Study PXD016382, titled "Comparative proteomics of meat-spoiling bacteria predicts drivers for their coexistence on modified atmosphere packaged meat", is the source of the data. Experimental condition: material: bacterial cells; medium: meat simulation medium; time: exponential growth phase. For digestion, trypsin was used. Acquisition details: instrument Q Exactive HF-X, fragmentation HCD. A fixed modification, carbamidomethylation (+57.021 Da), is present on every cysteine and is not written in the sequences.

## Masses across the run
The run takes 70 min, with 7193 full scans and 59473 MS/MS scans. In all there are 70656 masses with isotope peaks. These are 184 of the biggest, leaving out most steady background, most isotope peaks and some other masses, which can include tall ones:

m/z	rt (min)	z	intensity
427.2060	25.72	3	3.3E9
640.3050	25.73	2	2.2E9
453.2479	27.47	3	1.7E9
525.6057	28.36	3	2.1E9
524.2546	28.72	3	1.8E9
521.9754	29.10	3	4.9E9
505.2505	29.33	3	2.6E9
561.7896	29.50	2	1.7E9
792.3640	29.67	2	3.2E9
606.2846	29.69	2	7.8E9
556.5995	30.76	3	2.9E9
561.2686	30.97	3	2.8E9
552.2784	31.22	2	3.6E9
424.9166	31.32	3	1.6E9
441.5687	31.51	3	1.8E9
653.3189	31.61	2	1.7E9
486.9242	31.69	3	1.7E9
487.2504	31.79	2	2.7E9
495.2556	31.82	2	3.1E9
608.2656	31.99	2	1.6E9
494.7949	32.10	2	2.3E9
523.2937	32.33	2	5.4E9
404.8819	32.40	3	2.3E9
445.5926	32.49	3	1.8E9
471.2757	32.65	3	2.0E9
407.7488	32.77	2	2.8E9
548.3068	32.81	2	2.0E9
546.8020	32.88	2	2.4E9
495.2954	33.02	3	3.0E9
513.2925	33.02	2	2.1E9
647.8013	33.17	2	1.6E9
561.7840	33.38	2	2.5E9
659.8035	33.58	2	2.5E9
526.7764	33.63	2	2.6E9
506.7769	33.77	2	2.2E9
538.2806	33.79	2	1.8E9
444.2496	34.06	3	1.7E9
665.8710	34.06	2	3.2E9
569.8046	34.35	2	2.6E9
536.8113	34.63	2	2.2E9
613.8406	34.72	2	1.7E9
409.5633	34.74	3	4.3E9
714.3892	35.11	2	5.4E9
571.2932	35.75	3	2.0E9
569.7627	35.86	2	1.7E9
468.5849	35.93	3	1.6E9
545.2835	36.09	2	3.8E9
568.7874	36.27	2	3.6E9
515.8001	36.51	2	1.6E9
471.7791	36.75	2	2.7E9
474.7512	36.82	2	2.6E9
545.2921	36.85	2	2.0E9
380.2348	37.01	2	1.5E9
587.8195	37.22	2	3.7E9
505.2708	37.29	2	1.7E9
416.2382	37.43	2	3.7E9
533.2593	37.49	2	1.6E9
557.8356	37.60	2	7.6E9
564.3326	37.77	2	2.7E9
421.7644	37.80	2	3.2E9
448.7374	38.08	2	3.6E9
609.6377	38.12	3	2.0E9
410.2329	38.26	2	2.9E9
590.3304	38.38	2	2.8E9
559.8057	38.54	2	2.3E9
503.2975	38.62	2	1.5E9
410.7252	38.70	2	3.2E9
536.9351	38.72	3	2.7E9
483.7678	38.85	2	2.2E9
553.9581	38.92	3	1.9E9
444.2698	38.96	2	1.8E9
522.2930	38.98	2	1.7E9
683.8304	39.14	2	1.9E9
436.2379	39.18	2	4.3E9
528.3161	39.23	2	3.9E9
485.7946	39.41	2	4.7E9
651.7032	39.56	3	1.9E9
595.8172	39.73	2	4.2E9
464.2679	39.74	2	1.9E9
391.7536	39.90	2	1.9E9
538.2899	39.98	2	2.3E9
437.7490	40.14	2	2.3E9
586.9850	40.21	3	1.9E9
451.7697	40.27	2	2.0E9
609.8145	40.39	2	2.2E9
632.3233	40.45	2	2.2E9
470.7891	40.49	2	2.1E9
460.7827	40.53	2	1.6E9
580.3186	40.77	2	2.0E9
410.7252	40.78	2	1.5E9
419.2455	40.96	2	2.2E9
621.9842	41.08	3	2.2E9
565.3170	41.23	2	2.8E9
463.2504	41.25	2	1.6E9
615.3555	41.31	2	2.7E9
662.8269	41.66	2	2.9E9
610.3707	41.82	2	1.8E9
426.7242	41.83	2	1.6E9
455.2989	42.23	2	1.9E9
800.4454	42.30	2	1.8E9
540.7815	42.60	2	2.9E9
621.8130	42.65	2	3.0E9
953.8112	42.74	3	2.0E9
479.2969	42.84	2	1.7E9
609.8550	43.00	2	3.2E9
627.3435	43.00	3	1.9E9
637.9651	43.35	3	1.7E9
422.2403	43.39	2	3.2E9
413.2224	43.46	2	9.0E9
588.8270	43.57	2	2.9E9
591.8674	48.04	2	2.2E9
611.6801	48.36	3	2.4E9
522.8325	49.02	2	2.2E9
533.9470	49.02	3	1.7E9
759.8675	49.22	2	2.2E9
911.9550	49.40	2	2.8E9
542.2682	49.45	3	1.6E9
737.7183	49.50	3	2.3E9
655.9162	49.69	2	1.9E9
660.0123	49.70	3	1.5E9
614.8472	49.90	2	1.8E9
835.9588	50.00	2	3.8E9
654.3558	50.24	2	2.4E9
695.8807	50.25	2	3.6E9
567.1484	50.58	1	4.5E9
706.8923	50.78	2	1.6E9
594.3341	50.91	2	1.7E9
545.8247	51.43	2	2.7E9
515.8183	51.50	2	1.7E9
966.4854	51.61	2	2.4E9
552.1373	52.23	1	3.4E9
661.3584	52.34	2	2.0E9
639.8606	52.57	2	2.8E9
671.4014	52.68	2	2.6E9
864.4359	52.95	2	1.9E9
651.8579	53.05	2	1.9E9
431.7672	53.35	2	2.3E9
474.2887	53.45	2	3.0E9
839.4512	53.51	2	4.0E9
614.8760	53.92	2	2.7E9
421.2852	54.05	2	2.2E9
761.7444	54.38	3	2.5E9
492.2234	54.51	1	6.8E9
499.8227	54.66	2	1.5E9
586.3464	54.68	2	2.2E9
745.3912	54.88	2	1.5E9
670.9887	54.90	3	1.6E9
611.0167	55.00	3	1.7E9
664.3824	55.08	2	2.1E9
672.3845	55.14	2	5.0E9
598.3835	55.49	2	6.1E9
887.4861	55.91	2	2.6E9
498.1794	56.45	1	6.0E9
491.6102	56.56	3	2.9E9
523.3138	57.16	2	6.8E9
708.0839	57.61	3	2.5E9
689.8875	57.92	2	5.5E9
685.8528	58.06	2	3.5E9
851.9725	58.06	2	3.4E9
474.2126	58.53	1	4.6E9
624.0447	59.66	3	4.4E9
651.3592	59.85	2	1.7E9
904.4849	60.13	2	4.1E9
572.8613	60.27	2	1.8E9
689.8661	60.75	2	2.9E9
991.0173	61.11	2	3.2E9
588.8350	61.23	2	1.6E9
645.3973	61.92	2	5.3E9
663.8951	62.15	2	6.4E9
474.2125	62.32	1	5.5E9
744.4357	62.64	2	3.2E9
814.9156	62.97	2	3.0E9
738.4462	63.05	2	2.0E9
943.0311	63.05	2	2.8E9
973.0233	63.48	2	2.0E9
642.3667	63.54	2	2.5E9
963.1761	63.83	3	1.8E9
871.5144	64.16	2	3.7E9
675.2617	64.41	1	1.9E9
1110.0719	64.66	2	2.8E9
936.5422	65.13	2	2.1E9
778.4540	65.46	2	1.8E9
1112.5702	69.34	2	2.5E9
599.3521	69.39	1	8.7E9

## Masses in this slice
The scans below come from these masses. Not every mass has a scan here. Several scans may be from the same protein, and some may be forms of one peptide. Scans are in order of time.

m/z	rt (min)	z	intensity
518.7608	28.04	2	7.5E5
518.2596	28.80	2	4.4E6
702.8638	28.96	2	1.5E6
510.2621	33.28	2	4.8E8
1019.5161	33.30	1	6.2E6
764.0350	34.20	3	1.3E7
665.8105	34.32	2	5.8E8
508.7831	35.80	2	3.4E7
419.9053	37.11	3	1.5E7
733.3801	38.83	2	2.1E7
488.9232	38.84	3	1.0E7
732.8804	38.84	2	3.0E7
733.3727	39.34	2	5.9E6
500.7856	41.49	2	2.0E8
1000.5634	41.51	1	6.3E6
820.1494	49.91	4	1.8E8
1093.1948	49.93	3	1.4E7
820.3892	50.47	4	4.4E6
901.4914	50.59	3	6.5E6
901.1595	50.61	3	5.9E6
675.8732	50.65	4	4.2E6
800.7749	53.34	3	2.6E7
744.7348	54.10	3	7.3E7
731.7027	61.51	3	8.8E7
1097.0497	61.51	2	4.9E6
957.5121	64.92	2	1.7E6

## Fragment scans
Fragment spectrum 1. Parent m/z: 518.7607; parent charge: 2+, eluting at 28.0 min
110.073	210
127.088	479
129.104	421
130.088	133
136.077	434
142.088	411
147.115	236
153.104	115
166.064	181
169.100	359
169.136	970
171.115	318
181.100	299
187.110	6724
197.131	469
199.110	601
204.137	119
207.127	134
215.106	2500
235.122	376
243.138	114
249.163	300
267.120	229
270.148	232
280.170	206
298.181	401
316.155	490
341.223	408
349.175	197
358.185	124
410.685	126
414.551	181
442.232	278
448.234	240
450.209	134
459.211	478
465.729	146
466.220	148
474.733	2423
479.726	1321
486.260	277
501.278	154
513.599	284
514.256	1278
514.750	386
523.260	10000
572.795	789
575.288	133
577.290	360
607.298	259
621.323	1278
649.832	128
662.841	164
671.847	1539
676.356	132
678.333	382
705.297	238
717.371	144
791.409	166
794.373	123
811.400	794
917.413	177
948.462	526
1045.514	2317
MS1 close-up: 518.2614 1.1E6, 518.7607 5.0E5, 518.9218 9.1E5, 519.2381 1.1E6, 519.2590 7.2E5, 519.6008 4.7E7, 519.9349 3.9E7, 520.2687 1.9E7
Candidate: M[Oxidation]PIAGGNTMK as its M+1 isotope (confidence 0.75)
Ions assigned: 147.12 y1+ | 607.30 y6+ | 678.33 y7+ | 358.19 b3+ | 129.10 y1-H2O+ | 130.09 y1-NH3+ | 181.10 b2-CH4SO+ | 486.26 precursor-CH4SO++

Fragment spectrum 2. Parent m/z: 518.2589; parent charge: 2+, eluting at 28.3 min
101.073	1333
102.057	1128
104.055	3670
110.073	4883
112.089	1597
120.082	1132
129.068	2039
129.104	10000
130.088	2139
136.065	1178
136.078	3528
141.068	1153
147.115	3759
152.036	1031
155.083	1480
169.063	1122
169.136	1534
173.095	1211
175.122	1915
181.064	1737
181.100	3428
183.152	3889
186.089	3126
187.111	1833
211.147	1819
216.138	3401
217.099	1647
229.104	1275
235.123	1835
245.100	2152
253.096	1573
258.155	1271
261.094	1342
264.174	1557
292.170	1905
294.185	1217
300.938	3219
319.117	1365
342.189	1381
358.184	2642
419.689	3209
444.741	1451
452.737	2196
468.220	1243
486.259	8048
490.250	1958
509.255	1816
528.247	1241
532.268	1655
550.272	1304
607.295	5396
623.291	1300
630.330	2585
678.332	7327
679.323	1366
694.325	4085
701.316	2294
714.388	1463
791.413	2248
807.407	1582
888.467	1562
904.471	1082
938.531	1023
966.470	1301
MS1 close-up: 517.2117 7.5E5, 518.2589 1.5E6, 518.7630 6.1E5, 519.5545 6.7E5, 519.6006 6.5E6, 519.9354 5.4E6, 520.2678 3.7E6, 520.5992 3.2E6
Candidate: M[Oxidation]PIAGGNTMK (confidence 0.90) or MPIAGGNTM[Oxidation]K (confidence 0.05)
Ions assigned, taking the likeliest candidate: 147.12 y1+ | 550.27 y5+ | 607.30 y6+ | 678.33 y7+ | 791.41 y8+ | 888.47 y9+ | 444.74 y9++ | 245.10 b2+ | 358.18 b3+ | 129.10 y1-H2O+ | 130.09 y1-NH3+ | 532.27 y5-H2O+ | 181.10 b2-CH4SO+ | 294.19 b3-CH4SO+ | 486.26 precursor-CH4SO++ | 509.26 precursor-H2O++ | 186.09 internal-AGG | 104.06 imm M

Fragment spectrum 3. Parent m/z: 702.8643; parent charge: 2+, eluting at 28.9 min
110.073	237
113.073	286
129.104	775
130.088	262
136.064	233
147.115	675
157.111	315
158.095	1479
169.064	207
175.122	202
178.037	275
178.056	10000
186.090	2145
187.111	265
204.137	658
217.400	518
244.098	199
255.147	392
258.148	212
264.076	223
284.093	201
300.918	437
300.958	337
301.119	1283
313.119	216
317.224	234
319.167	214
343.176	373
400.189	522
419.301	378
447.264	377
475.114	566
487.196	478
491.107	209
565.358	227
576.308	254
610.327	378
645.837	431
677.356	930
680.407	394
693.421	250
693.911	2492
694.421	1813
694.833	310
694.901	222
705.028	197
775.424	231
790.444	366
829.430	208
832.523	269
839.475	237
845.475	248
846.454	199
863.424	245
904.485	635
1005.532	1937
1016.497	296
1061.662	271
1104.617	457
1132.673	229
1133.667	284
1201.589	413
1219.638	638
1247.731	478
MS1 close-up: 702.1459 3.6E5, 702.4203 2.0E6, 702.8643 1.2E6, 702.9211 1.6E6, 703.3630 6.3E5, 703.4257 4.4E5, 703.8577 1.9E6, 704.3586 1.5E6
Candidate: NADVTNITEKDGK (confidence 0.99)
Ions assigned: 147.12 y1+ | 204.14 y2+ | 319.17 y3+ | 447.26 y4+ | 576.31 y5+ | 677.36 y6+ | 790.44 y7+ | 904.49 y8+ | 1005.53 y9+ | 1104.62 y10+ | 1219.64 y11+ | 610.33 y11++ | 645.84 y12++ | 186.09 b2+ | 301.12 b3+ | 400.19 b4+ | 1201.59 b11+ | 129.10 y1-H2O+ | 130.09 y1-NH3+ | 187.11 y2-NH3+ | 169.06 b2-NH3+ | 284.09 b3-NH3+ | 158.10 a2+

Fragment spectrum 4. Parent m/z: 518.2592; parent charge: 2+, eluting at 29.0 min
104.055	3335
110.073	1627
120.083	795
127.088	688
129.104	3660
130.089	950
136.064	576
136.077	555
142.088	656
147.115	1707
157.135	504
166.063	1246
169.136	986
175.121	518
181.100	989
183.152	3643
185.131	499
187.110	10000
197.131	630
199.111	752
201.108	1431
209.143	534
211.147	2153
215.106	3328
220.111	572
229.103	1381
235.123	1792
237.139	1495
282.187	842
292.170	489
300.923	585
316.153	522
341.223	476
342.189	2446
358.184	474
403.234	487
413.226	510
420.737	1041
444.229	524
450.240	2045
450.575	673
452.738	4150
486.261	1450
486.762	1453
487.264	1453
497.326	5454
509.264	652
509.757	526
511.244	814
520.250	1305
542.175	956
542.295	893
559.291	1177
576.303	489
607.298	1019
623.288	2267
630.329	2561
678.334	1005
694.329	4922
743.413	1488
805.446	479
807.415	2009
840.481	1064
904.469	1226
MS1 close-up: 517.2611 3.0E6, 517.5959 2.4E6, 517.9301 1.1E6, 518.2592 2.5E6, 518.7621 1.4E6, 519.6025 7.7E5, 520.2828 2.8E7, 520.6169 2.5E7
Candidate: MPIAGGNTM[Oxidation]K (confidence 0.99)
Ions assigned: 147.12 y1+ | 623.29 y6+ | 694.33 y7+ | 807.42 y8+ | 904.47 y9+ | 452.74 y9++ | 229.10 b2+ | 342.19 b3+ | 413.23 b4+ | 129.10 y1-H2O+ | 130.09 y1-NH3+ | 559.29 y6-CH4SO+ | 630.33 y7-CH4SO+ | 743.41 y8-CH4SO+ | 420.74 y9-CH4SO++ | 444.23 y9-NH3++ | 509.26 b6-H2O+ | 201.11 a2+ | 486.26 precursor-CH4SO++ | 282.19 internal-PIA | 104.06 imm M | 486.76 precursor-CH4SO++ isotope | 487.26 precursor-CH4SO++ 2nd isotope

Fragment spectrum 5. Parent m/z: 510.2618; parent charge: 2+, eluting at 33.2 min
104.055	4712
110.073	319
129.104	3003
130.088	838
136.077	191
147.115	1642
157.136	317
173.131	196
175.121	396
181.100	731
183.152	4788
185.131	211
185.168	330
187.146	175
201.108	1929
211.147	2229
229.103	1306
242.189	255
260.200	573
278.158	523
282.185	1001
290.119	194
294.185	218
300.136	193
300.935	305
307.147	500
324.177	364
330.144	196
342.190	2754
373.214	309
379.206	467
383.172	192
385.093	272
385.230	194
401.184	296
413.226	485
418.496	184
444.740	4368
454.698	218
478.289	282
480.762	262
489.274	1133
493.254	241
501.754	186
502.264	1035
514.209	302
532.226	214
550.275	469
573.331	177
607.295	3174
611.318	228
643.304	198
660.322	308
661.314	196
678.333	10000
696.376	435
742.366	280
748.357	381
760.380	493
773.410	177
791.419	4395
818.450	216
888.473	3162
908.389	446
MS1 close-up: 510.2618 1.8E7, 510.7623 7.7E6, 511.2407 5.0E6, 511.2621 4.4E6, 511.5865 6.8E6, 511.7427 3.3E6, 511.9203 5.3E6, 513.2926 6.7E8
Relative to scan 2, this peptide measures about 15.99 Da lighter. Recurring here: that scan's y1+, y5+, y6+, y7+, y8+, y9+ and y9++. Moved by the same mass: that scan's b2+ to 229.10, b3+ to 342.19.
Candidate: MPIAGGNTMK (confidence 0.99)
Ions assigned: 147.12 y1+ | 278.16 y2+ | 379.21 y3+ | 493.25 y4+ | 550.28 y5+ | 607.30 y6+ | 678.33 y7+ | 791.42 y8+ | 888.47 y9+ | 444.74 y9++ | 229.10 b2+ | 342.19 b3+ | 413.23 b4+ | 742.37 b8+ | 129.10 y1-H2O+ | 130.09 y1-NH3+ | 660.32 y7-H2O+ | 773.41 y8-H2O+ | 324.18 b3-H2O+ | 201.11 a2+ | 385.23 a4+ | 157.14 internal-IA-CO | 183.15 internal-PI-CO | 185.13 internal-IA | 211.15 internal-PI | 282.19 internal-PIA | 300.14 internal-AGGN | 330.14 internal-GGNT | 104.06 imm M

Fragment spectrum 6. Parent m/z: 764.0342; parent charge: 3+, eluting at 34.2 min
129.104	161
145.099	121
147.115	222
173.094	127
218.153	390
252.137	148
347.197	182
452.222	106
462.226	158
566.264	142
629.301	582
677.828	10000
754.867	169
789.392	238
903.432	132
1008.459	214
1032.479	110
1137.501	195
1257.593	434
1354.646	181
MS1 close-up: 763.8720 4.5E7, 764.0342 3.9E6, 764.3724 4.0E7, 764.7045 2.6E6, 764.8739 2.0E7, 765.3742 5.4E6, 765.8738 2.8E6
Candidate: EKAETSEATTGASETSYTALDK (confidence 0.60)
Ions assigned: 147.12 y1+ | 1008.46 y20-NH3++

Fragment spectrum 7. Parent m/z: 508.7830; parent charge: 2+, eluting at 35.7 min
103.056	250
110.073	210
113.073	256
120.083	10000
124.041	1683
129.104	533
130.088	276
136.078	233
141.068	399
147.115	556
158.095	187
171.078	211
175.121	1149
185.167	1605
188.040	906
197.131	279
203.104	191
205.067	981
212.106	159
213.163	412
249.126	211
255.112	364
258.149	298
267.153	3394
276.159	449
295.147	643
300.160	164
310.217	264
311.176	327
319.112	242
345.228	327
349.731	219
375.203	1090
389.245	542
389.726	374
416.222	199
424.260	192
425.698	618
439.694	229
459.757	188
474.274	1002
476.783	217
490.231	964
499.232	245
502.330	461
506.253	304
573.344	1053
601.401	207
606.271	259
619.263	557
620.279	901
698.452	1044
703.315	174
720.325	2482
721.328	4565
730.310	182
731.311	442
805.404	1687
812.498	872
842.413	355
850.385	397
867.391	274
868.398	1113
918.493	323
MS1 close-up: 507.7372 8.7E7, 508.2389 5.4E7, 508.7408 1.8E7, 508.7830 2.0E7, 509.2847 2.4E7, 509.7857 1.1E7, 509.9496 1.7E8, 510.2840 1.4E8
Candidate: GM[Oxidation]NPVILEK (confidence 0.90)
Ions assigned: 147.12 y1+ | 276.16 y2+ | 389.25 y3+ | 502.33 y4+ | 601.40 y5+ | 698.45 y6+ | 349.73 y6++ | 812.50 y7+ | 205.07 b2+ | 319.11 b3+ | 129.10 y1-H2O+ | 130.09 y1-NH3+ | 258.15 y2-H2O+ | 141.07 b2-CH4SO+ | 255.11 b3-CH4SO+ | 476.78 precursor-CH4SO++
Likely also present: FFTEDAER (2+, m/z 507.74): 175.12 y1+ | 295.15 b2+ | 375.20 y3+ | 490.23 y4+ | 720.33 y6+ | 867.39 y7+

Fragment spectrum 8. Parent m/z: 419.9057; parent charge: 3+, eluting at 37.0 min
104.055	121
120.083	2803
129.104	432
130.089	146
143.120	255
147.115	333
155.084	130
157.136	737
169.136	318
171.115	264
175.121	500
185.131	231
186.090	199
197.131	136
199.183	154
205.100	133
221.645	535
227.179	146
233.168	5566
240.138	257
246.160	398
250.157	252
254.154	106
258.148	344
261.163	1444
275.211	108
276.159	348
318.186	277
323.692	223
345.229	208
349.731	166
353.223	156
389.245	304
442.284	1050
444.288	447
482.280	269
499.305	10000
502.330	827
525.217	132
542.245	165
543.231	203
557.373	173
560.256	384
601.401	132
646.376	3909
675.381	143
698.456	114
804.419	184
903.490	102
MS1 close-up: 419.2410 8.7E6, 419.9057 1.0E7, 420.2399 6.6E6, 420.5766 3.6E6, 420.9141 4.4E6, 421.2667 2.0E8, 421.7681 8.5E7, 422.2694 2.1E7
Against scan 7, the neutral mass is about 241.14 Da heavier. The peaks in common include scan 7's y1+, y2+, y3+, y4+, y5+, y6+ and y6++. Shifted by that mass: scan 7's b3+ to 560.26 (b5+ here).
Candidate: EKGMNPVILEK (confidence 0.90)
Ions assigned: 147.12 y1+ | 276.16 y2+ | 389.25 y3+ | 502.33 y4+ | 601.40 y5+ | 698.46 y6+ | 349.73 y6++ | 258.15 b2+ | 560.26 b5+ | 129.10 y1-H2O+ | 130.09 y1-NH3+ | 240.14 b2-H2O+ | 542.25 b5-H2O+ | 543.23 b5-NH3+ | 104.06 imm M

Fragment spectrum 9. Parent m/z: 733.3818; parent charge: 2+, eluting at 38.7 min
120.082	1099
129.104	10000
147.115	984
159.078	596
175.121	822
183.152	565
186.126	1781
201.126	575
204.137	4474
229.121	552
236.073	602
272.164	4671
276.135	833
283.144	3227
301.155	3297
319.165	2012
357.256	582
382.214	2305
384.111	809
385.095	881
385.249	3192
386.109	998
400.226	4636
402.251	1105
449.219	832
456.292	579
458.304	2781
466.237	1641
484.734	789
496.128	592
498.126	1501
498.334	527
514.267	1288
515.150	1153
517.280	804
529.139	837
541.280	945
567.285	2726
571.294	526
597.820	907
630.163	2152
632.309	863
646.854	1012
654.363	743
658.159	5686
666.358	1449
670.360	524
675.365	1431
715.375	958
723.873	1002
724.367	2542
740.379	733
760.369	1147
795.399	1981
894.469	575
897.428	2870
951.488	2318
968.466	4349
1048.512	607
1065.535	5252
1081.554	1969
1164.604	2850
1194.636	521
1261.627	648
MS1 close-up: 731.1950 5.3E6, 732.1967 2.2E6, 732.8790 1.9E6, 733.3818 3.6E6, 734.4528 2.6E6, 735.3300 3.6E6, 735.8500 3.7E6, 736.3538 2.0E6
Candidate: DGKVNGVEVTFDGK as its M+1 isotope (confidence 0.99)
Ions assigned: 147.12 y1+ | 204.14 y2+ | 319.17 y3+ | 466.24 y4+ | 567.29 y5+ | 666.36 y6+ | 795.40 y7+ | 894.47 y8+ | 951.49 y9+ | 1065.54 y10+ | 1164.60 y11+ | 646.85 y12++ | 675.37 y13++ | 301.16 b3+ | 400.23 b4+ | 514.27 b5+ | 571.29 b6+ | 670.36 b7+ | 1261.63 b12+ | 129.10 y1-H2O+ | 186.13 y2-H2O+ | 1048.51 y10-NH3+ | 283.14 b3-H2O+ | 382.21 b4-H2O+ | 723.87 precursor-H2O++ | 724.37 precursor-NH3++ | 201.13 internal-VT | 229.12 internal-VE | 120.08 imm F

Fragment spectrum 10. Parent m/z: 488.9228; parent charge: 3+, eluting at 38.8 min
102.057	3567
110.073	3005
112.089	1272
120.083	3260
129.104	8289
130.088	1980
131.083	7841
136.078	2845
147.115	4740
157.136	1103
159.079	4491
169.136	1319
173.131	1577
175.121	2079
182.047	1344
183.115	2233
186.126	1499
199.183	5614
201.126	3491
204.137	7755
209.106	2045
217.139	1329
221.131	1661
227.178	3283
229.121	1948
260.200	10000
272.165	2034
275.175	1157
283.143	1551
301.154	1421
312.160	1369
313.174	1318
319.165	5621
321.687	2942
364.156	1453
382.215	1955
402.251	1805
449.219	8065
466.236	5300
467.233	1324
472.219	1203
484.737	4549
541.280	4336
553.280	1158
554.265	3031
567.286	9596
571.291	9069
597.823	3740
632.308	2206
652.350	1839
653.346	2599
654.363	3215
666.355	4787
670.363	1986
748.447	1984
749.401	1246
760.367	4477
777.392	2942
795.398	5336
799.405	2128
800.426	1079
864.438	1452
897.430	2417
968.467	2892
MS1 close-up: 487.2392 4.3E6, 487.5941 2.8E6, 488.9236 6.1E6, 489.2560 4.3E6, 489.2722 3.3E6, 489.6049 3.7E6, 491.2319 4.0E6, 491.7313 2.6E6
Candidate: DGKVNGVEVTFDGK (confidence 0.99)
Ions assigned: 147.12 y1+ | 204.14 y2+ | 319.17 y3+ | 466.24 y4+ | 567.29 y5+ | 666.36 y6+ | 795.40 y7+ | 301.15 b3+ | 571.29 b6+ | 670.36 b7+ | 799.41 b8+ | 129.10 y1-H2O+ | 130.09 y1-NH3+ | 186.13 y2-H2O+ | 777.39 y7-H2O+ | 283.14 b3-H2O+ | 382.22 b4-H2O+ | 553.28 b6-H2O+ | 554.27 b6-NH3+ | 652.35 b7-H2O+ | 364.16 internal-TFD | 102.06 imm E | 120.08 imm F
Likely also present: SALLIAHQDDINR (3+, m/z 489.27): 159.08 b2+ | 175.12 y1+ | 272.17 b3+ | 402.25 y3+ | 632.31 y5+ | 760.37 y6+ | 897.43 y7+ | 968.47 y8+

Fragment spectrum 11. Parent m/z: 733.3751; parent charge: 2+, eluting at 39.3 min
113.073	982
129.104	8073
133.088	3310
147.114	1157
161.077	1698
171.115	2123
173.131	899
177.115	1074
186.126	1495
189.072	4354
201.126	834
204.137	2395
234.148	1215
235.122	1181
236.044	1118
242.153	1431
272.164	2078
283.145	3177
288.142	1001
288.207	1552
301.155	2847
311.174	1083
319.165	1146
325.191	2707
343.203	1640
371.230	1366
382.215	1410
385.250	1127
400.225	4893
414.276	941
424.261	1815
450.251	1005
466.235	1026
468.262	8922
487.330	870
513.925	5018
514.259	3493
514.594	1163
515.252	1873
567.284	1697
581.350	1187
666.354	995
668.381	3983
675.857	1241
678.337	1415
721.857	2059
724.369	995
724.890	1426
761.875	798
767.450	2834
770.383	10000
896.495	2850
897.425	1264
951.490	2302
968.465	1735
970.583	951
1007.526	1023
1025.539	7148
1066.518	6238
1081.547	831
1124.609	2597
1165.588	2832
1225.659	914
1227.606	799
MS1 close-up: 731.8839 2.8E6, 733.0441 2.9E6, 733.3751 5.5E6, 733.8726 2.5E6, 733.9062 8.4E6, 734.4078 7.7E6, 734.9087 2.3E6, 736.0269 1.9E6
Compared with scan 10, the neutral mass is about 0.99 Da heavier. The peaks in common include scan 10's b3+, y1+, y2+, y3+, y4+, y5+ and y6+.
Candidate: DGKVN[Deamidated]GVEVTFDGK (confidence 0.99)
Ions assigned: 147.11 y1+ | 204.14 y2+ | 319.17 y3+ | 466.24 y4+ | 567.28 y5+ | 666.35 y6+ | 951.49 y9+ | 1066.52 y10+ | 1165.59 y11+ | 675.86 y13++ | 301.16 b3+ | 400.23 b4+ | 515.25 b5+ | 129.10 y1-H2O+ | 186.13 y2-H2O+ | 283.15 b3-H2O+ | 382.22 b4-H2O+ | 724.37 precursor-H2O++ | 343.20 internal-KVN[Deamidated]

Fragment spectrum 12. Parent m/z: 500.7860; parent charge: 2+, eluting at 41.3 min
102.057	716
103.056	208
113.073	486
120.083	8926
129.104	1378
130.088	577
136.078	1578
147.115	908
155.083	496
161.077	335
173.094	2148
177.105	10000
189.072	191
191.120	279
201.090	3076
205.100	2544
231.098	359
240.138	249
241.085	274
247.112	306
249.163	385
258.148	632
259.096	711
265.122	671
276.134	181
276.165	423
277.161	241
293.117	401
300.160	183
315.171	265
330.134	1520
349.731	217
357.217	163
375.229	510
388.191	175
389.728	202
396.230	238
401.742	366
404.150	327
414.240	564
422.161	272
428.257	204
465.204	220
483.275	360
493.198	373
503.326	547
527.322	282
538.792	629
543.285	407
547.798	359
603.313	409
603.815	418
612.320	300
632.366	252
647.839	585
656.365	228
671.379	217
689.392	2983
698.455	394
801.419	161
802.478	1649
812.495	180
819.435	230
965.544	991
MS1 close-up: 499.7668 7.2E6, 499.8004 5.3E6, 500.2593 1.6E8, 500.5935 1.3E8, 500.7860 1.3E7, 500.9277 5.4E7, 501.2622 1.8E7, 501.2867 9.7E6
Against scan 7, this peptide measures about 15.99 Da lighter. The peaks in common include scan 7's y1+, y6+, y6++ and y7+. Shifted by that mass: that scan's b2+ to 189.07.
Candidate: GMNPVILEK (confidence 0.90)
Ions assigned: 147.12 y1+ | 698.46 y6+ | 349.73 y6++ | 812.50 y7+ | 189.07 b2+ | 612.32 b6+ | 129.10 y1-H2O+ | 130.09 y1-NH3+ | 258.15 y2-H2O+ | 161.08 a2+ | 102.06 imm E
Likely also present: GFAEEYLGEKVEK (3+, m/z 500.26): 205.10 b2+ | 375.23 y3+ | 503.33 y4+ | 632.37 y5+ | 689.39 y6+ | 802.48 y7+ | 965.54 y8+

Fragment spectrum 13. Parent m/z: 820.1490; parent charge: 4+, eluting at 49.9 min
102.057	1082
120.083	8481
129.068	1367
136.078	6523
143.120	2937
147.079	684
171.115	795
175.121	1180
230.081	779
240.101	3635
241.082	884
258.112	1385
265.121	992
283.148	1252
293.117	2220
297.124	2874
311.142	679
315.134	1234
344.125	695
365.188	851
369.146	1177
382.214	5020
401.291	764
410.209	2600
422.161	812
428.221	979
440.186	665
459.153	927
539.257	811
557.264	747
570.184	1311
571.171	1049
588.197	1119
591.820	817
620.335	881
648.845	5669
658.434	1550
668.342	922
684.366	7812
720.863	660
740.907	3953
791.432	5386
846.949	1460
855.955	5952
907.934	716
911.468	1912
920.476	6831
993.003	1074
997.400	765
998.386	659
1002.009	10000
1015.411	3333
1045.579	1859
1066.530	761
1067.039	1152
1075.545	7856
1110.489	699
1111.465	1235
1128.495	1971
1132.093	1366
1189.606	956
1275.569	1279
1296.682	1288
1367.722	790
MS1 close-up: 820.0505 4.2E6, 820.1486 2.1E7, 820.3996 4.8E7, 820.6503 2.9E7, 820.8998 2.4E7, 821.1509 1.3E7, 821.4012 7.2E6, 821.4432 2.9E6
Candidate: EQGIEDNNDLFYEETLAGGHGTNDKELLR (confidence 0.99)
Ions assigned: 175.12 y1+ | 401.29 y3+ | 658.43 y5+ | 1045.58 y9+ | 591.82 y10++ | 620.34 y11++ | 1296.68 y12+ | 648.85 y12++ | 1367.72 y13+ | 684.37 y13++ | 740.91 y14++ | 791.43 y15++ | 855.96 y16++ | 920.48 y17++ | 1002.01 y18++ | 668.34 y18+++ | 1075.55 y19++ | 1132.09 y20++ | 1189.61 y21++ | 258.11 b2+ | 315.13 b3+ | 428.22 b4+ | 557.26 b5+ | 1015.41 b9+ | 1128.50 b10+ | 1275.57 b11+ | 846.95 y16-H2O++ | 911.47 y17-H2O++ | 993.00 y18-H2O++ | 1066.53 y19-H2O++ | 1067.04 y19-NH3++ | 240.10 b2-H2O+ | 241.08 b2-NH3+ | 297.12 b3-H2O+ | 410.21 b4-H2O+ | 539.26 b5-H2O+ | 997.40 b9-H2O+ | 998.39 b9-NH3+ | 1110.49 b10-H2O+ | 1111.47 b10-NH3+ | 102.06 a1+ | 129.07 internal-AG | 143.12 internal-GI-CO | 171.12 internal-GI | 230.08 internal-DN | 265.12 internal-YE-CO | 283.15 internal-FY-CO | 293.12 internal-YE | 311.14 internal-FY | 344.13 internal-DNN | 422.16 internal-YEE | 440.19 internal-FYE | 459.15 internal-DNND | 120.08 imm F | 136.08 imm Y

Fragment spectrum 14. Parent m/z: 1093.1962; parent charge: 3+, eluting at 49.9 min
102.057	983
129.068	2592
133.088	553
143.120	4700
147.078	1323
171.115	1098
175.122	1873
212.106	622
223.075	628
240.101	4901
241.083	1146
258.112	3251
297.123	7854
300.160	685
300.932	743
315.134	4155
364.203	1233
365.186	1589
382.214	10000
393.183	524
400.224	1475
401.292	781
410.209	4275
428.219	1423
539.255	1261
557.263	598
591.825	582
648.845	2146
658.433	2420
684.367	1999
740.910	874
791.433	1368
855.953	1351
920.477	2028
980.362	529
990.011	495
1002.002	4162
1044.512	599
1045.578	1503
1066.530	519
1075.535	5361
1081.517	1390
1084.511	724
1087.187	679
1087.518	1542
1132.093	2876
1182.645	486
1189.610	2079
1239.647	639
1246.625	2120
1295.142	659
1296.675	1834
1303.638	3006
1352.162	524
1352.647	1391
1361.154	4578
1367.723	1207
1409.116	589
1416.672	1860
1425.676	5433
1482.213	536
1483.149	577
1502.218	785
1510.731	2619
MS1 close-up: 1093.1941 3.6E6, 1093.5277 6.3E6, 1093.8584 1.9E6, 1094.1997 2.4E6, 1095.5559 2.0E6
The same neutral mass as scan 13, in a different charge state and at about the same time. Recurring here: scan 13's y14++, y15++, y16++, y17++, y18++, y19++, y20++ and y21++.
Candidate: EQGIEDNNDLFYEETLAGGHGTNDKELLR (confidence 0.99)
Ions assigned: 175.12 y1+ | 401.29 y3+ | 658.43 y5+ | 1045.58 y9+ | 1182.65 y10+ | 591.83 y10++ | 1239.65 y11+ | 1296.68 y12+ | 648.85 y12++ | 1367.72 y13+ | 684.37 y13++ | 740.91 y14++ | 791.43 y15++ | 855.95 y16++ | 920.48 y17++ | 1002.00 y18++ | 1075.54 y19++ | 1132.09 y20++ | 1189.61 y21++ | 1246.63 y22++ | 1303.64 y23++ | 1361.15 y24++ | 1425.68 y25++ | 1482.21 y26++ | 1510.73 y27++ | 258.11 b2+ | 315.13 b3+ | 428.22 b4+ | 557.26 b5+ | 1066.53 y19-H2O++ | 1295.14 y23-NH3++ | 1352.16 y24-H2O++ | 1352.65 y24-NH3++ | 1416.67 y25-H2O++ | 1502.22 y27-NH3++ | 240.10 b2-H2O+ | 241.08 b2-NH3+ | 297.12 b3-H2O+ | 410.21 b4-H2O+ | 539.26 b5-H2O+ | 102.06 a1+ | 400.22 a4+ | 1087.19 precursor-H2O+++ | 1087.52 precursor-NH3+++ | 129.07 internal-AG | 143.12 internal-GI-CO | 171.12 internal-GI | 300.16 internal-GIE

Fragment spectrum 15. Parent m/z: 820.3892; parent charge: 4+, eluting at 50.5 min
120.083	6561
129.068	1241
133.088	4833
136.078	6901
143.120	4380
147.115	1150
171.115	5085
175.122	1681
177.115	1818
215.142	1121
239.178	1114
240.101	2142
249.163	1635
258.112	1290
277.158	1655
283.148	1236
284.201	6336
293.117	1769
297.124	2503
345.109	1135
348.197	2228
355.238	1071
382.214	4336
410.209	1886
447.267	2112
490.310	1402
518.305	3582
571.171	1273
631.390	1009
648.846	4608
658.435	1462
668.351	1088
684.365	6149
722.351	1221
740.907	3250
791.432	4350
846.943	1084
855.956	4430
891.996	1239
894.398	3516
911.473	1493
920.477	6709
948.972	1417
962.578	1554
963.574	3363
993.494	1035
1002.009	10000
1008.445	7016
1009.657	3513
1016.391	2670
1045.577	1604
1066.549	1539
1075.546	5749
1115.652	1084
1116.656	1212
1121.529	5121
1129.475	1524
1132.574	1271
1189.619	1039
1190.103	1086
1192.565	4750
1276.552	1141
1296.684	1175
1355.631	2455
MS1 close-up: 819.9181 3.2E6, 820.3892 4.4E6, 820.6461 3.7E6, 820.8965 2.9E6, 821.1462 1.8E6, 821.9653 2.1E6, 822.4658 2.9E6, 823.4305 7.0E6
Candidate: EQGIEDNN[Deamidated]DLFYEETLAGGHGTNDKELLR (confidence 0.45) or EQGIEDN[Deamidated]NDLFYEETLAGGHGTNDKELLR (confidence 0.40)
Ions assigned, taking the likeliest candidate: 175.12 y1+ | 658.44 y5+ | 1045.58 y9+ | 1296.68 y12+ | 648.85 y12++ | 684.37 y13++ | 740.91 y14++ | 791.43 y15++ | 855.96 y16++ | 920.48 y17++ | 1002.01 y18++ | 1075.55 y19++ | 258.11 b2+ | 1016.39 b9+ | 1129.48 b10+ | 1276.55 b11+ | 846.94 y16-H2O++ | 911.47 y17-H2O++ | 993.49 y18-NH3++ | 240.10 b2-H2O+ | 297.12 b3-H2O+ | 410.21 b4-H2O+ | 129.07 internal-AG | 143.12 internal-GI-CO | 171.12 internal-GI | 215.14 internal-TL | 293.12 internal-YE | 345.11 internal-DNN[Deamidated] | 120.08 imm F | 136.08 imm Y

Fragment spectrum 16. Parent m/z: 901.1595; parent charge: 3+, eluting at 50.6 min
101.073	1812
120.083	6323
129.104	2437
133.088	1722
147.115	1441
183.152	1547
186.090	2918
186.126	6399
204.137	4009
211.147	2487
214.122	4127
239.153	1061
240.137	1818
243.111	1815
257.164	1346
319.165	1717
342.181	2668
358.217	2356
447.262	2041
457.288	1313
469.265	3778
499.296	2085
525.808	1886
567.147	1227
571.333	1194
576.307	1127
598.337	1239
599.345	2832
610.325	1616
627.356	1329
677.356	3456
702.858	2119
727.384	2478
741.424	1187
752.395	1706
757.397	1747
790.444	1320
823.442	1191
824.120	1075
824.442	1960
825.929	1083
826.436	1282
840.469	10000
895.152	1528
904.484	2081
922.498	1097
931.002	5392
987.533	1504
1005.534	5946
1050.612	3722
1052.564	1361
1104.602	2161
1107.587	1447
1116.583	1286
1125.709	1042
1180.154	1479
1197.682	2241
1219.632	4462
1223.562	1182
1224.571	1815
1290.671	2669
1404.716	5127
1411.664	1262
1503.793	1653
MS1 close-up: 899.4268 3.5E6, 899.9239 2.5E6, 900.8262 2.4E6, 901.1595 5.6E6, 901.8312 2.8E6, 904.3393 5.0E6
Candidate: NVQKQEIPLFVNADVTNITEKDGK as its M+1 isotope (confidence 0.99)
Ions assigned: 147.12 y1+ | 204.14 y2+ | 319.17 y3+ | 447.26 y4+ | 576.31 y5+ | 677.36 y6+ | 790.44 y7+ | 904.48 y8+ | 1005.53 y9+ | 1104.60 y10+ | 1219.63 y11+ | 610.33 y11++ | 1290.67 y12+ | 1404.72 y13+ | 702.86 y13++ | 1503.79 y14+ | 752.40 y14++ | 825.93 y15++ | 931.00 y17++ | 1180.15 y21++ | 214.12 b2+ | 342.18 b3+ | 598.34 b5+ | 727.38 b6+ | 840.47 b7+ | 469.27 b8++ | 1050.61 b9+ | 525.81 b9++ | 1197.68 b10+ | 599.35 b10++ | 741.42 b13++ | 129.10 y1-H2O+ | 1107.59 y20-NH3++ | 823.44 b7-NH3+ | 186.13 a2+ | 895.15 precursor-NH3+++ | 183.15 internal-IP-CO | 186.09 internal-NA | 211.15 internal-IP | 257.16 internal-QK | 358.22 internal-PLF | 457.29 internal-PLFV | 499.30 internal-KQEI | 571.33 internal-PLFVN | 101.07 imm Q | 120.08 imm F | 824.44 b7-NH3+ isotope | 826.44 y15++ isotope

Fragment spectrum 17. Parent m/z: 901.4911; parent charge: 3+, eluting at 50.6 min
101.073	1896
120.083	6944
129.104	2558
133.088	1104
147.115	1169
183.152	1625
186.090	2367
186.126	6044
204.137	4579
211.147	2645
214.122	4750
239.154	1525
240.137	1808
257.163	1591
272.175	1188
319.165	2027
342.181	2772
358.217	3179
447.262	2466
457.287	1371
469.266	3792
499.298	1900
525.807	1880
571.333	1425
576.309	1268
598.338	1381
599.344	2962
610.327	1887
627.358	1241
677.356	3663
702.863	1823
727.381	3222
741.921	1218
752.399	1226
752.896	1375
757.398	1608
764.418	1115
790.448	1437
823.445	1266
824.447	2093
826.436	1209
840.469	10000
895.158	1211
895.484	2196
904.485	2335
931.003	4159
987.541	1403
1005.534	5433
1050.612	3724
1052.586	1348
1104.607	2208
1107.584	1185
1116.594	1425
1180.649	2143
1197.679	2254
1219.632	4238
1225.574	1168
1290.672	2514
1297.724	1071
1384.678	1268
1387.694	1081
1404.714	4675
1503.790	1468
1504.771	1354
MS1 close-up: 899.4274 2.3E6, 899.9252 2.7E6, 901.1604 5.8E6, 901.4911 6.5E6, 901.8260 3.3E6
Candidate: NVQKQEIPLFVNADVTNITEKDGK as its M+2 isotope (confidence 0.99)
Ions assigned: 147.12 y1+ | 204.14 y2+ | 319.17 y3+ | 447.26 y4+ | 576.31 y5+ | 677.36 y6+ | 790.45 y7+ | 904.49 y8+ | 1005.53 y9+ | 1104.61 y10+ | 1219.63 y11+ | 610.33 y11++ | 1290.67 y12+ | 1404.71 y13+ | 702.86 y13++ | 1503.79 y14+ | 752.40 y14++ | 931.00 y17++ | 987.54 y18++ | 214.12 b2+ | 342.18 b3+ | 598.34 b5+ | 727.38 b6+ | 840.47 b7+ | 469.27 b8++ | 1050.61 b9+ | 525.81 b9++ | 1197.68 b10+ | 599.34 b10++ | 129.10 y1-H2O+ | 1387.69 y13-NH3+ | 1107.58 y20-NH3++ | 823.45 b7-NH3+ | 1180.65 b10-NH3+ | 186.13 a2+ | 895.16 precursor-NH3+++ | 183.15 internal-IP-CO | 186.09 internal-NA | 211.15 internal-IP | 257.16 internal-QK | 358.22 internal-PLF | 457.29 internal-PLFV | 499.30 internal-KQEI | 571.33 internal-PLFVN | 101.07 imm Q | 120.08 imm F | 752.90 y14++ isotope | 824.45 b7-NH3+ isotope | 895.48 precursor-NH3+++ isotope

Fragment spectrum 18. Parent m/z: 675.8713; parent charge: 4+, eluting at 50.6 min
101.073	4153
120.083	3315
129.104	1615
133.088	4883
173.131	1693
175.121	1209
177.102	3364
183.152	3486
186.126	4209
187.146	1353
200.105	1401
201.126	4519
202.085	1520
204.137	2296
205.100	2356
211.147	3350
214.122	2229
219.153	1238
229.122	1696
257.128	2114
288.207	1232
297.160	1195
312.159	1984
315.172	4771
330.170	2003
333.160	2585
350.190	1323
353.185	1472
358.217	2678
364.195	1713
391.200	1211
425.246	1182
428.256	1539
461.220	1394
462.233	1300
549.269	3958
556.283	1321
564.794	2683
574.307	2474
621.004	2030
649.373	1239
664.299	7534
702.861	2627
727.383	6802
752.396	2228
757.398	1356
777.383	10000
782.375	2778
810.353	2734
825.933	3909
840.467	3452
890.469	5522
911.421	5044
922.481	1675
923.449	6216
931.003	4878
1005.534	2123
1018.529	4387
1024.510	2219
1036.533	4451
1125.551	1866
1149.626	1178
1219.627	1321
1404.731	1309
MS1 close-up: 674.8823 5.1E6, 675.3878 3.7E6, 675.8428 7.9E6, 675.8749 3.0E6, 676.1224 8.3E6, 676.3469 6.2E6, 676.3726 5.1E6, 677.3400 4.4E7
Compared with scan 3, the neutral mass is about 1295.74 Da heavier. Recurring here: scan 3's y2+, y9+ and y11+.
Candidate: NVQKQEIPLFVNADVTNITEKDGK (confidence 0.90)
Ions assigned: 204.14 y2+ | 1005.53 y9+ | 1219.63 y11+ | 702.86 y13++ | 752.40 y14++ | 825.93 y15++ | 931.00 y17++ | 621.00 y17+++ | 214.12 b2+ | 727.38 b6+ | 364.20 b6++ | 840.47 b7+ | 129.10 y1-H2O+ | 922.48 y17-NH3++ | 186.13 a2+ | 297.16 internal-VTN-H2O | 315.17 internal-VTN | 358.22 internal-PLF | 428.26 internal-VTNI | 101.07 imm Q | 120.08 imm F
Likely also present: GFQQLLDSASER (2+, m/z 675.84): 175.12 y1+ | 205.10 b2+ | 333.16 b3+ | 391.20 y3+ | 461.22 b4+ | 549.27 y5+ | 574.31 b5+ | 664.30 y6+ | 777.38 y7+ | 890.47 y8+ | 1018.53 y9+

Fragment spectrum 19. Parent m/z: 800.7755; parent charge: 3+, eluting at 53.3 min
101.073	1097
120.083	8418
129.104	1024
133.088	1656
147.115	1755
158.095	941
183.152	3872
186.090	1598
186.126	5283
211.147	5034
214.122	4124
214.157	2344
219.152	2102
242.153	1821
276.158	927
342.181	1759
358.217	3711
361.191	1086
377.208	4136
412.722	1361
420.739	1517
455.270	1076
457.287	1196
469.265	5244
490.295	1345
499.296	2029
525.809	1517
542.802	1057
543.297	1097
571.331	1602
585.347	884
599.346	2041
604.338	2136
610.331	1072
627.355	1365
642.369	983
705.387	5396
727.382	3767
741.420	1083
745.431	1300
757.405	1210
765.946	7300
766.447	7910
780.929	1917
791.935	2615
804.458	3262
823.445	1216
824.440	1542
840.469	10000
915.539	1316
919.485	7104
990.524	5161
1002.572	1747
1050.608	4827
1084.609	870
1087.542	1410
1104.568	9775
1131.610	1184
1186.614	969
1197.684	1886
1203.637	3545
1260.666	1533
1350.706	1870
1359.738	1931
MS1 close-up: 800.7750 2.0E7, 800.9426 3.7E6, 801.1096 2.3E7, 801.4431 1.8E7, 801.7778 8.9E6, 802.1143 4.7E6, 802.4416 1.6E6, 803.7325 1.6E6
Against scan 18, the neutral mass is about 300.15 Da lighter. Recurring here: scan 18's b2+, b6+ and b7+. Moved by the same mass, divided by the ion's charge: that scan's y9+ to 705.39 (y6+ here), y11+ to 919.49 (y8+ here), y17++ to 780.93 (y14++ here).
Candidate: NVQKQEIPLFVNADVTNITEK (confidence 0.99)
Ions assigned: 147.12 y1+ | 276.16 y2+ | 377.21 y3+ | 490.30 y4+ | 604.34 y5+ | 705.39 y6+ | 804.46 y7+ | 919.49 y8+ | 990.52 y9+ | 1104.57 y10+ | 1203.64 y11+ | 1350.71 y12+ | 780.93 y14++ | 214.12 b2+ | 342.18 b3+ | 727.38 b6+ | 840.47 b7+ | 420.74 b7++ | 469.27 b8++ | 1050.61 b9+ | 525.81 b9++ | 1197.68 b10+ | 599.35 b10++ | 741.42 b13++ | 129.10 y1-H2O+ | 1087.54 y10-NH3+ | 1186.61 y11-NH3+ | 823.45 b7-NH3+ | 186.13 a2+ | 158.10 internal-NA-CO | 183.15 internal-IP-CO | 186.09 internal-NA | 211.15 internal-IP | 358.22 internal-PLF | 361.19 internal-FVN | 457.29 internal-PLFV | 499.30 internal-KQEI | 571.33 internal-PLFVN | 642.37 internal-PLFVNA | 101.07 imm Q | 120.08 imm F
Likely also present: QIVEESGIDIASLAR (2+, m/z 800.94): 242.15 b2+ | 745.43 y7+ | 915.54 y9+ | 1002.57 y10+ | 1131.61 y11+ | 1260.67 y12+ | 1359.74 y13+

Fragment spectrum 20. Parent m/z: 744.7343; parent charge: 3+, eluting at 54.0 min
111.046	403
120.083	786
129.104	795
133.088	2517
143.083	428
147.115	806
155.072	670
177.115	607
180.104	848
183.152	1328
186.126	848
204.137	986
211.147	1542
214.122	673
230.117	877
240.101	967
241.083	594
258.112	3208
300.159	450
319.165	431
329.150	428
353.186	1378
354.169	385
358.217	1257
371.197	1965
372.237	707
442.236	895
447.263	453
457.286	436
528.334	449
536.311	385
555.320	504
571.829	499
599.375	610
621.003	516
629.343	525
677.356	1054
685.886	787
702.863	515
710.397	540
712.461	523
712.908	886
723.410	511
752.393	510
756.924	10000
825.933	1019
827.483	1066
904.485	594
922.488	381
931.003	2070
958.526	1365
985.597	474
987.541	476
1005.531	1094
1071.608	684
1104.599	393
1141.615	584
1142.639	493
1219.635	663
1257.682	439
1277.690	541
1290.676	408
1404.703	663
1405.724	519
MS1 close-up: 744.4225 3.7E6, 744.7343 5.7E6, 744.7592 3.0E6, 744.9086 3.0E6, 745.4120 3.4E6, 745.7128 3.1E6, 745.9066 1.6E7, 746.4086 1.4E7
Candidate: QEIPLFVNADVTNITEKDGK as its M+1 isotope (confidence 0.99)
Ions assigned: 147.12 y1+ | 204.14 y2+ | 319.17 y3+ | 447.26 y4+ | 677.36 y6+ | 904.49 y8+ | 1005.53 y9+ | 1104.60 y10+ | 1219.64 y11+ | 1290.68 y12+ | 1404.70 y13+ | 702.86 y13++ | 752.39 y14++ | 825.93 y15++ | 931.00 y17++ | 621.00 y17+++ | 987.54 y18++ | 258.11 b2+ | 371.20 b3+ | 827.48 b7+ | 129.10 y1-H2O+ | 186.13 y2-H2O+ | 922.49 y17-NH3++ | 240.10 b2-H2O+ | 241.08 b2-NH3+ | 353.19 b3-H2O+ | 354.17 b3-NH3+ | 710.40 b6-H2O+ | 230.12 a2+ | 358.22 internal-PLF | 457.29 internal-PLFV | 120.08 imm F

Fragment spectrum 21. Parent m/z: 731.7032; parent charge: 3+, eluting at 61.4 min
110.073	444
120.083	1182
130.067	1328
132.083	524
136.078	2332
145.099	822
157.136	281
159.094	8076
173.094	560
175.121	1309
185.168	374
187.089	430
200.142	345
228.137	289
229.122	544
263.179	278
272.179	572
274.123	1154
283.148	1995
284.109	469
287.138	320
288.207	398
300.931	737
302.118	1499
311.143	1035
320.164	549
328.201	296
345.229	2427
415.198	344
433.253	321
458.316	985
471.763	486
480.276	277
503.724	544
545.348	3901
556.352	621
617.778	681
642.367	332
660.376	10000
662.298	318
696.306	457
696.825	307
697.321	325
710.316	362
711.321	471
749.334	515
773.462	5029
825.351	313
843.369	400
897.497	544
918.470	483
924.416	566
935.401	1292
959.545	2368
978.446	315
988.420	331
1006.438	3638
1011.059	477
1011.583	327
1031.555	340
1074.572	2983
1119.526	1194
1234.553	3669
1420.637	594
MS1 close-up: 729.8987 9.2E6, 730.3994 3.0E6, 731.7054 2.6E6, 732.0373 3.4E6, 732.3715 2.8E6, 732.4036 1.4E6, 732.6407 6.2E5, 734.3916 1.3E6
Candidate: YFVDHSGEAIDWLDSIGIR (confidence 0.99)
Ions assigned: 175.12 y1+ | 288.21 y2+ | 345.23 y3+ | 458.32 y4+ | 545.35 y5+ | 660.38 y6+ | 773.46 y7+ | 959.55 y8+ | 480.28 y8++ | 1074.57 y9+ | 311.14 b2+ | 662.30 b5+ | 749.33 b6+ | 935.40 b8+ | 1006.44 b9+ | 503.72 b9++ | 1119.53 b10+ | 1234.55 b11+ | 617.78 b11++ | 1420.64 b12+ | 328.20 y3-NH3+ | 642.37 y6-H2O+ | 471.76 y8-NH3++ | 988.42 b9-H2O+ | 283.15 a2+ | 978.45 a9+ | 229.12 internal-ID | 274.12 internal-DW-CO | 302.12 internal-DW | 110.07 imm H | 120.08 imm F | 136.08 imm Y | 159.09 imm W

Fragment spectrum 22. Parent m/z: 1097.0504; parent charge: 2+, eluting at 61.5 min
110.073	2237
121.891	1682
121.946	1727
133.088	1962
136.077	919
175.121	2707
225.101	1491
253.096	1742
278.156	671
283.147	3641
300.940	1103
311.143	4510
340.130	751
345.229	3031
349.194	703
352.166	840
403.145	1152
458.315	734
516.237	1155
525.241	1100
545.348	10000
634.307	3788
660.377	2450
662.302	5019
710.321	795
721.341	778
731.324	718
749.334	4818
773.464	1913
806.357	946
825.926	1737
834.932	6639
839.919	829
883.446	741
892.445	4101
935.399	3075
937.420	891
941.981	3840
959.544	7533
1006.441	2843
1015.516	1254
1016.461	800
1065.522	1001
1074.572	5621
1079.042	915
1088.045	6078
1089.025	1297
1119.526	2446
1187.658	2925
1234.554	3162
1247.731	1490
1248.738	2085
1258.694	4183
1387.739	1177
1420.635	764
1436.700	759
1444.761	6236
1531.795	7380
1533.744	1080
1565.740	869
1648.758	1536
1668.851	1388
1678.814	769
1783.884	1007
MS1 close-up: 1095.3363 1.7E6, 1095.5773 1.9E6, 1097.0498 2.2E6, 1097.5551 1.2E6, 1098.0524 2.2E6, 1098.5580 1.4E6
The same neutral mass as scan 21, at another charge and at about the same time. Recurring here: that scan's y1+, y3+, y4+, y5+, y6+, y7+, y8+ and y9+.
Candidate: YFVDHSGEAIDWLDSIGIR (confidence 0.99)
Ions assigned: 175.12 y1+ | 345.23 y3+ | 458.32 y4+ | 545.35 y5+ | 660.38 y6+ | 773.46 y7+ | 959.54 y8+ | 1074.57 y9+ | 1187.66 y10+ | 1258.69 y11+ | 1387.74 y12+ | 1444.76 y13+ | 1531.80 y14+ | 1668.85 y15+ | 834.93 y15++ | 1783.88 y16+ | 892.45 y16++ | 941.98 y17++ | 1015.52 y18++ | 311.14 b2+ | 525.24 b4+ | 662.30 b5+ | 749.33 b6+ | 806.36 b7+ | 935.40 b8+ | 1006.44 b9+ | 1119.53 b10+ | 1234.55 b11+ | 1420.64 b12+ | 1648.76 b14+ | 825.93 y15-H2O++ | 883.45 y16-H2O++ | 731.32 b6-H2O+ | 283.15 a2+ | 634.31 a5+ | 721.34 a6+ | 1088.05 precursor-H2O++ | 225.10 internal-HS | 253.10 internal-DH | 340.13 internal-DHS | 352.17 internal-VDH | 110.07 imm H | 136.08 imm Y

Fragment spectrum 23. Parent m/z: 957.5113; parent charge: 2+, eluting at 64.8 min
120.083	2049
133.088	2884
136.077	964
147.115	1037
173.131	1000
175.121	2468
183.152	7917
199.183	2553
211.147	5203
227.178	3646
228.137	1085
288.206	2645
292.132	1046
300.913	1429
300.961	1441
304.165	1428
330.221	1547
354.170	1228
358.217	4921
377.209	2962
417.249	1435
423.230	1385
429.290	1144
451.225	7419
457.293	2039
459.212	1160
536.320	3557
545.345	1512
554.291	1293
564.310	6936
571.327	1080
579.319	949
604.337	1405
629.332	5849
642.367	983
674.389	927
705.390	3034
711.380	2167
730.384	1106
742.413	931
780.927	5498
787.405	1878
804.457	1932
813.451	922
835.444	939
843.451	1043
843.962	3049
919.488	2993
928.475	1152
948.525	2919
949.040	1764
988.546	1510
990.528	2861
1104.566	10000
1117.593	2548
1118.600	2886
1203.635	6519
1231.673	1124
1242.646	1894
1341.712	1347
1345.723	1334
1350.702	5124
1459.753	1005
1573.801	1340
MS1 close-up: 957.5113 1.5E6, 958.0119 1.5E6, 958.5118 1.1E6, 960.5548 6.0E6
Compared with scan 19, this peptide measures about 486.30 Da lighter. Shared peaks include scan 19's y6+, y7+, y8+, y9+, y10+, y11+, y12+ and y14++. Moved by the same mass: scan 19's b7+ to 354.17 (b3+ here), b9+ to 564.31 (b5+ here), b10+ to 711.38 (b6+ here).
Candidate: [Gln->pyro-Glu]-QEIPLFVNADVTNITEK (confidence 0.99)
Ions assigned: 147.12 y1+ | 377.21 y3+ | 604.34 y5+ | 705.39 y6+ | 804.46 y7+ | 919.49 y8+ | 990.53 y9+ | 1104.57 y10+ | 1203.64 y11+ | 1350.70 y12+ | 780.93 y14++ | 354.17 b3+ | 451.23 b4+ | 564.31 b5+ | 711.38 b6+ | 423.23 a4+ | 183.15 internal-IP-CO | 211.15 internal-IP | 228.14 internal-NI | 358.22 internal-PLF | 571.33 internal-PLFVN | 642.37 internal-PLFVNA | 120.08 imm F

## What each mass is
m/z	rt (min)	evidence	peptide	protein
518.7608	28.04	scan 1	M[Oxidation]PIAGGNTMK as its M+1 isotope (uncertain)	Flavocytochrome c (A0A5F0MG62), if the peptide is right
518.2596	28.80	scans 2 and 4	MPIAGGNTM[Oxidation]K	Flavocytochrome c (A0A5F0MG62)
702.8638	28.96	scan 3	NADVTNITEKDGK	Flavocytochrome c (A0A5F0MG62)
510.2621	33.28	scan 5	MPIAGGNTMK	Flavocytochrome c (A0A5F0MG62)
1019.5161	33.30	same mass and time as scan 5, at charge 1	MPIAGGNTMK	Flavocytochrome c (A0A5F0MG62)
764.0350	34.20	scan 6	EKAETSEATTGASETSYTALDK (uncertain)	Flavocytochrome c (A0A5F0MG62), if the peptide is right
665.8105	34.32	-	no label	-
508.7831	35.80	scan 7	GM[Oxidation]NPVILEK	Flavocytochrome c (A0A5F0MG62)
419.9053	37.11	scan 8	EKGMNPVILEK	Flavocytochrome c (A0A5F0MG62)
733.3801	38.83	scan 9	DGKVNGVEVTFDGK as its M+1 isotope	Flavocytochrome c (A0A5F0MG62)
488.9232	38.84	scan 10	DGKVNGVEVTFDGK	Flavocytochrome c (A0A5F0MG62)
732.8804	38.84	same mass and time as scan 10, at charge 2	DGKVNGVEVTFDGK	Flavocytochrome c (A0A5F0MG62)
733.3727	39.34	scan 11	DGKVN[Deamidated]GVEVTFDGK	Flavocytochrome c (A0A5F0MG62)
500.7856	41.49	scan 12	GMNPVILEK	Flavocytochrome c (A0A5F0MG62)
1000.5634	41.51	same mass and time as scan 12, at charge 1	GMNPVILEK	Flavocytochrome c (A0A5F0MG62)
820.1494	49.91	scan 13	EQGIEDNNDLFYEETLAGGHGTNDKELLR	Flavocytochrome c (A0A5F0MG62)
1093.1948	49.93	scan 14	EQGIEDNNDLFYEETLAGGHGTNDKELLR	Flavocytochrome c (A0A5F0MG62)
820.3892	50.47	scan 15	EQGIEDNN[Deamidated]DLFYEETLAGGHGTNDKELLR (site uncertain)	Flavocytochrome c (A0A5F0MG62)
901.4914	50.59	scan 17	NVQKQEIPLFVNADVTNITEKDGK as its M+2 isotope	Flavocytochrome c (A0A5F0MG62)
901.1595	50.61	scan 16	NVQKQEIPLFVNADVTNITEKDGK as its M+1 isotope	Flavocytochrome c (A0A5F0MG62)
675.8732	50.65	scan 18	NVQKQEIPLFVNADVTNITEKDGK	Flavocytochrome c (A0A5F0MG62)
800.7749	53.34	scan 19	NVQKQEIPLFVNADVTNITEK	Flavocytochrome c (A0A5F0MG62)
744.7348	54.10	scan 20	QEIPLFVNADVTNITEKDGK as its M+1 isotope	Flavocytochrome c (A0A5F0MG62)
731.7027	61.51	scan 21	YFVDHSGEAIDWLDSIGIR	Flavocytochrome c (A0A5F0MG62)
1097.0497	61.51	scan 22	YFVDHSGEAIDWLDSIGIR	Flavocytochrome c (A0A5F0MG62)
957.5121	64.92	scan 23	[Gln->pyro-Glu]-QEIPLFVNADVTNITEK	Flavocytochrome c (A0A5F0MG62)

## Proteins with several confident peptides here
- Scans 2, 3, 4, 5, 7, 8, 9, 10, 11, 12, 13, 14, 15, 16, 17, 18, 19, 20, 21, 22 and 23: 11 peptides of Flavocytochrome c (CKN69_03050, A0A5F0MG62). These scans cover residues 83-103, 118-165 and 200-234 of its 508 residues. Scans 1 and 6 may belong here too.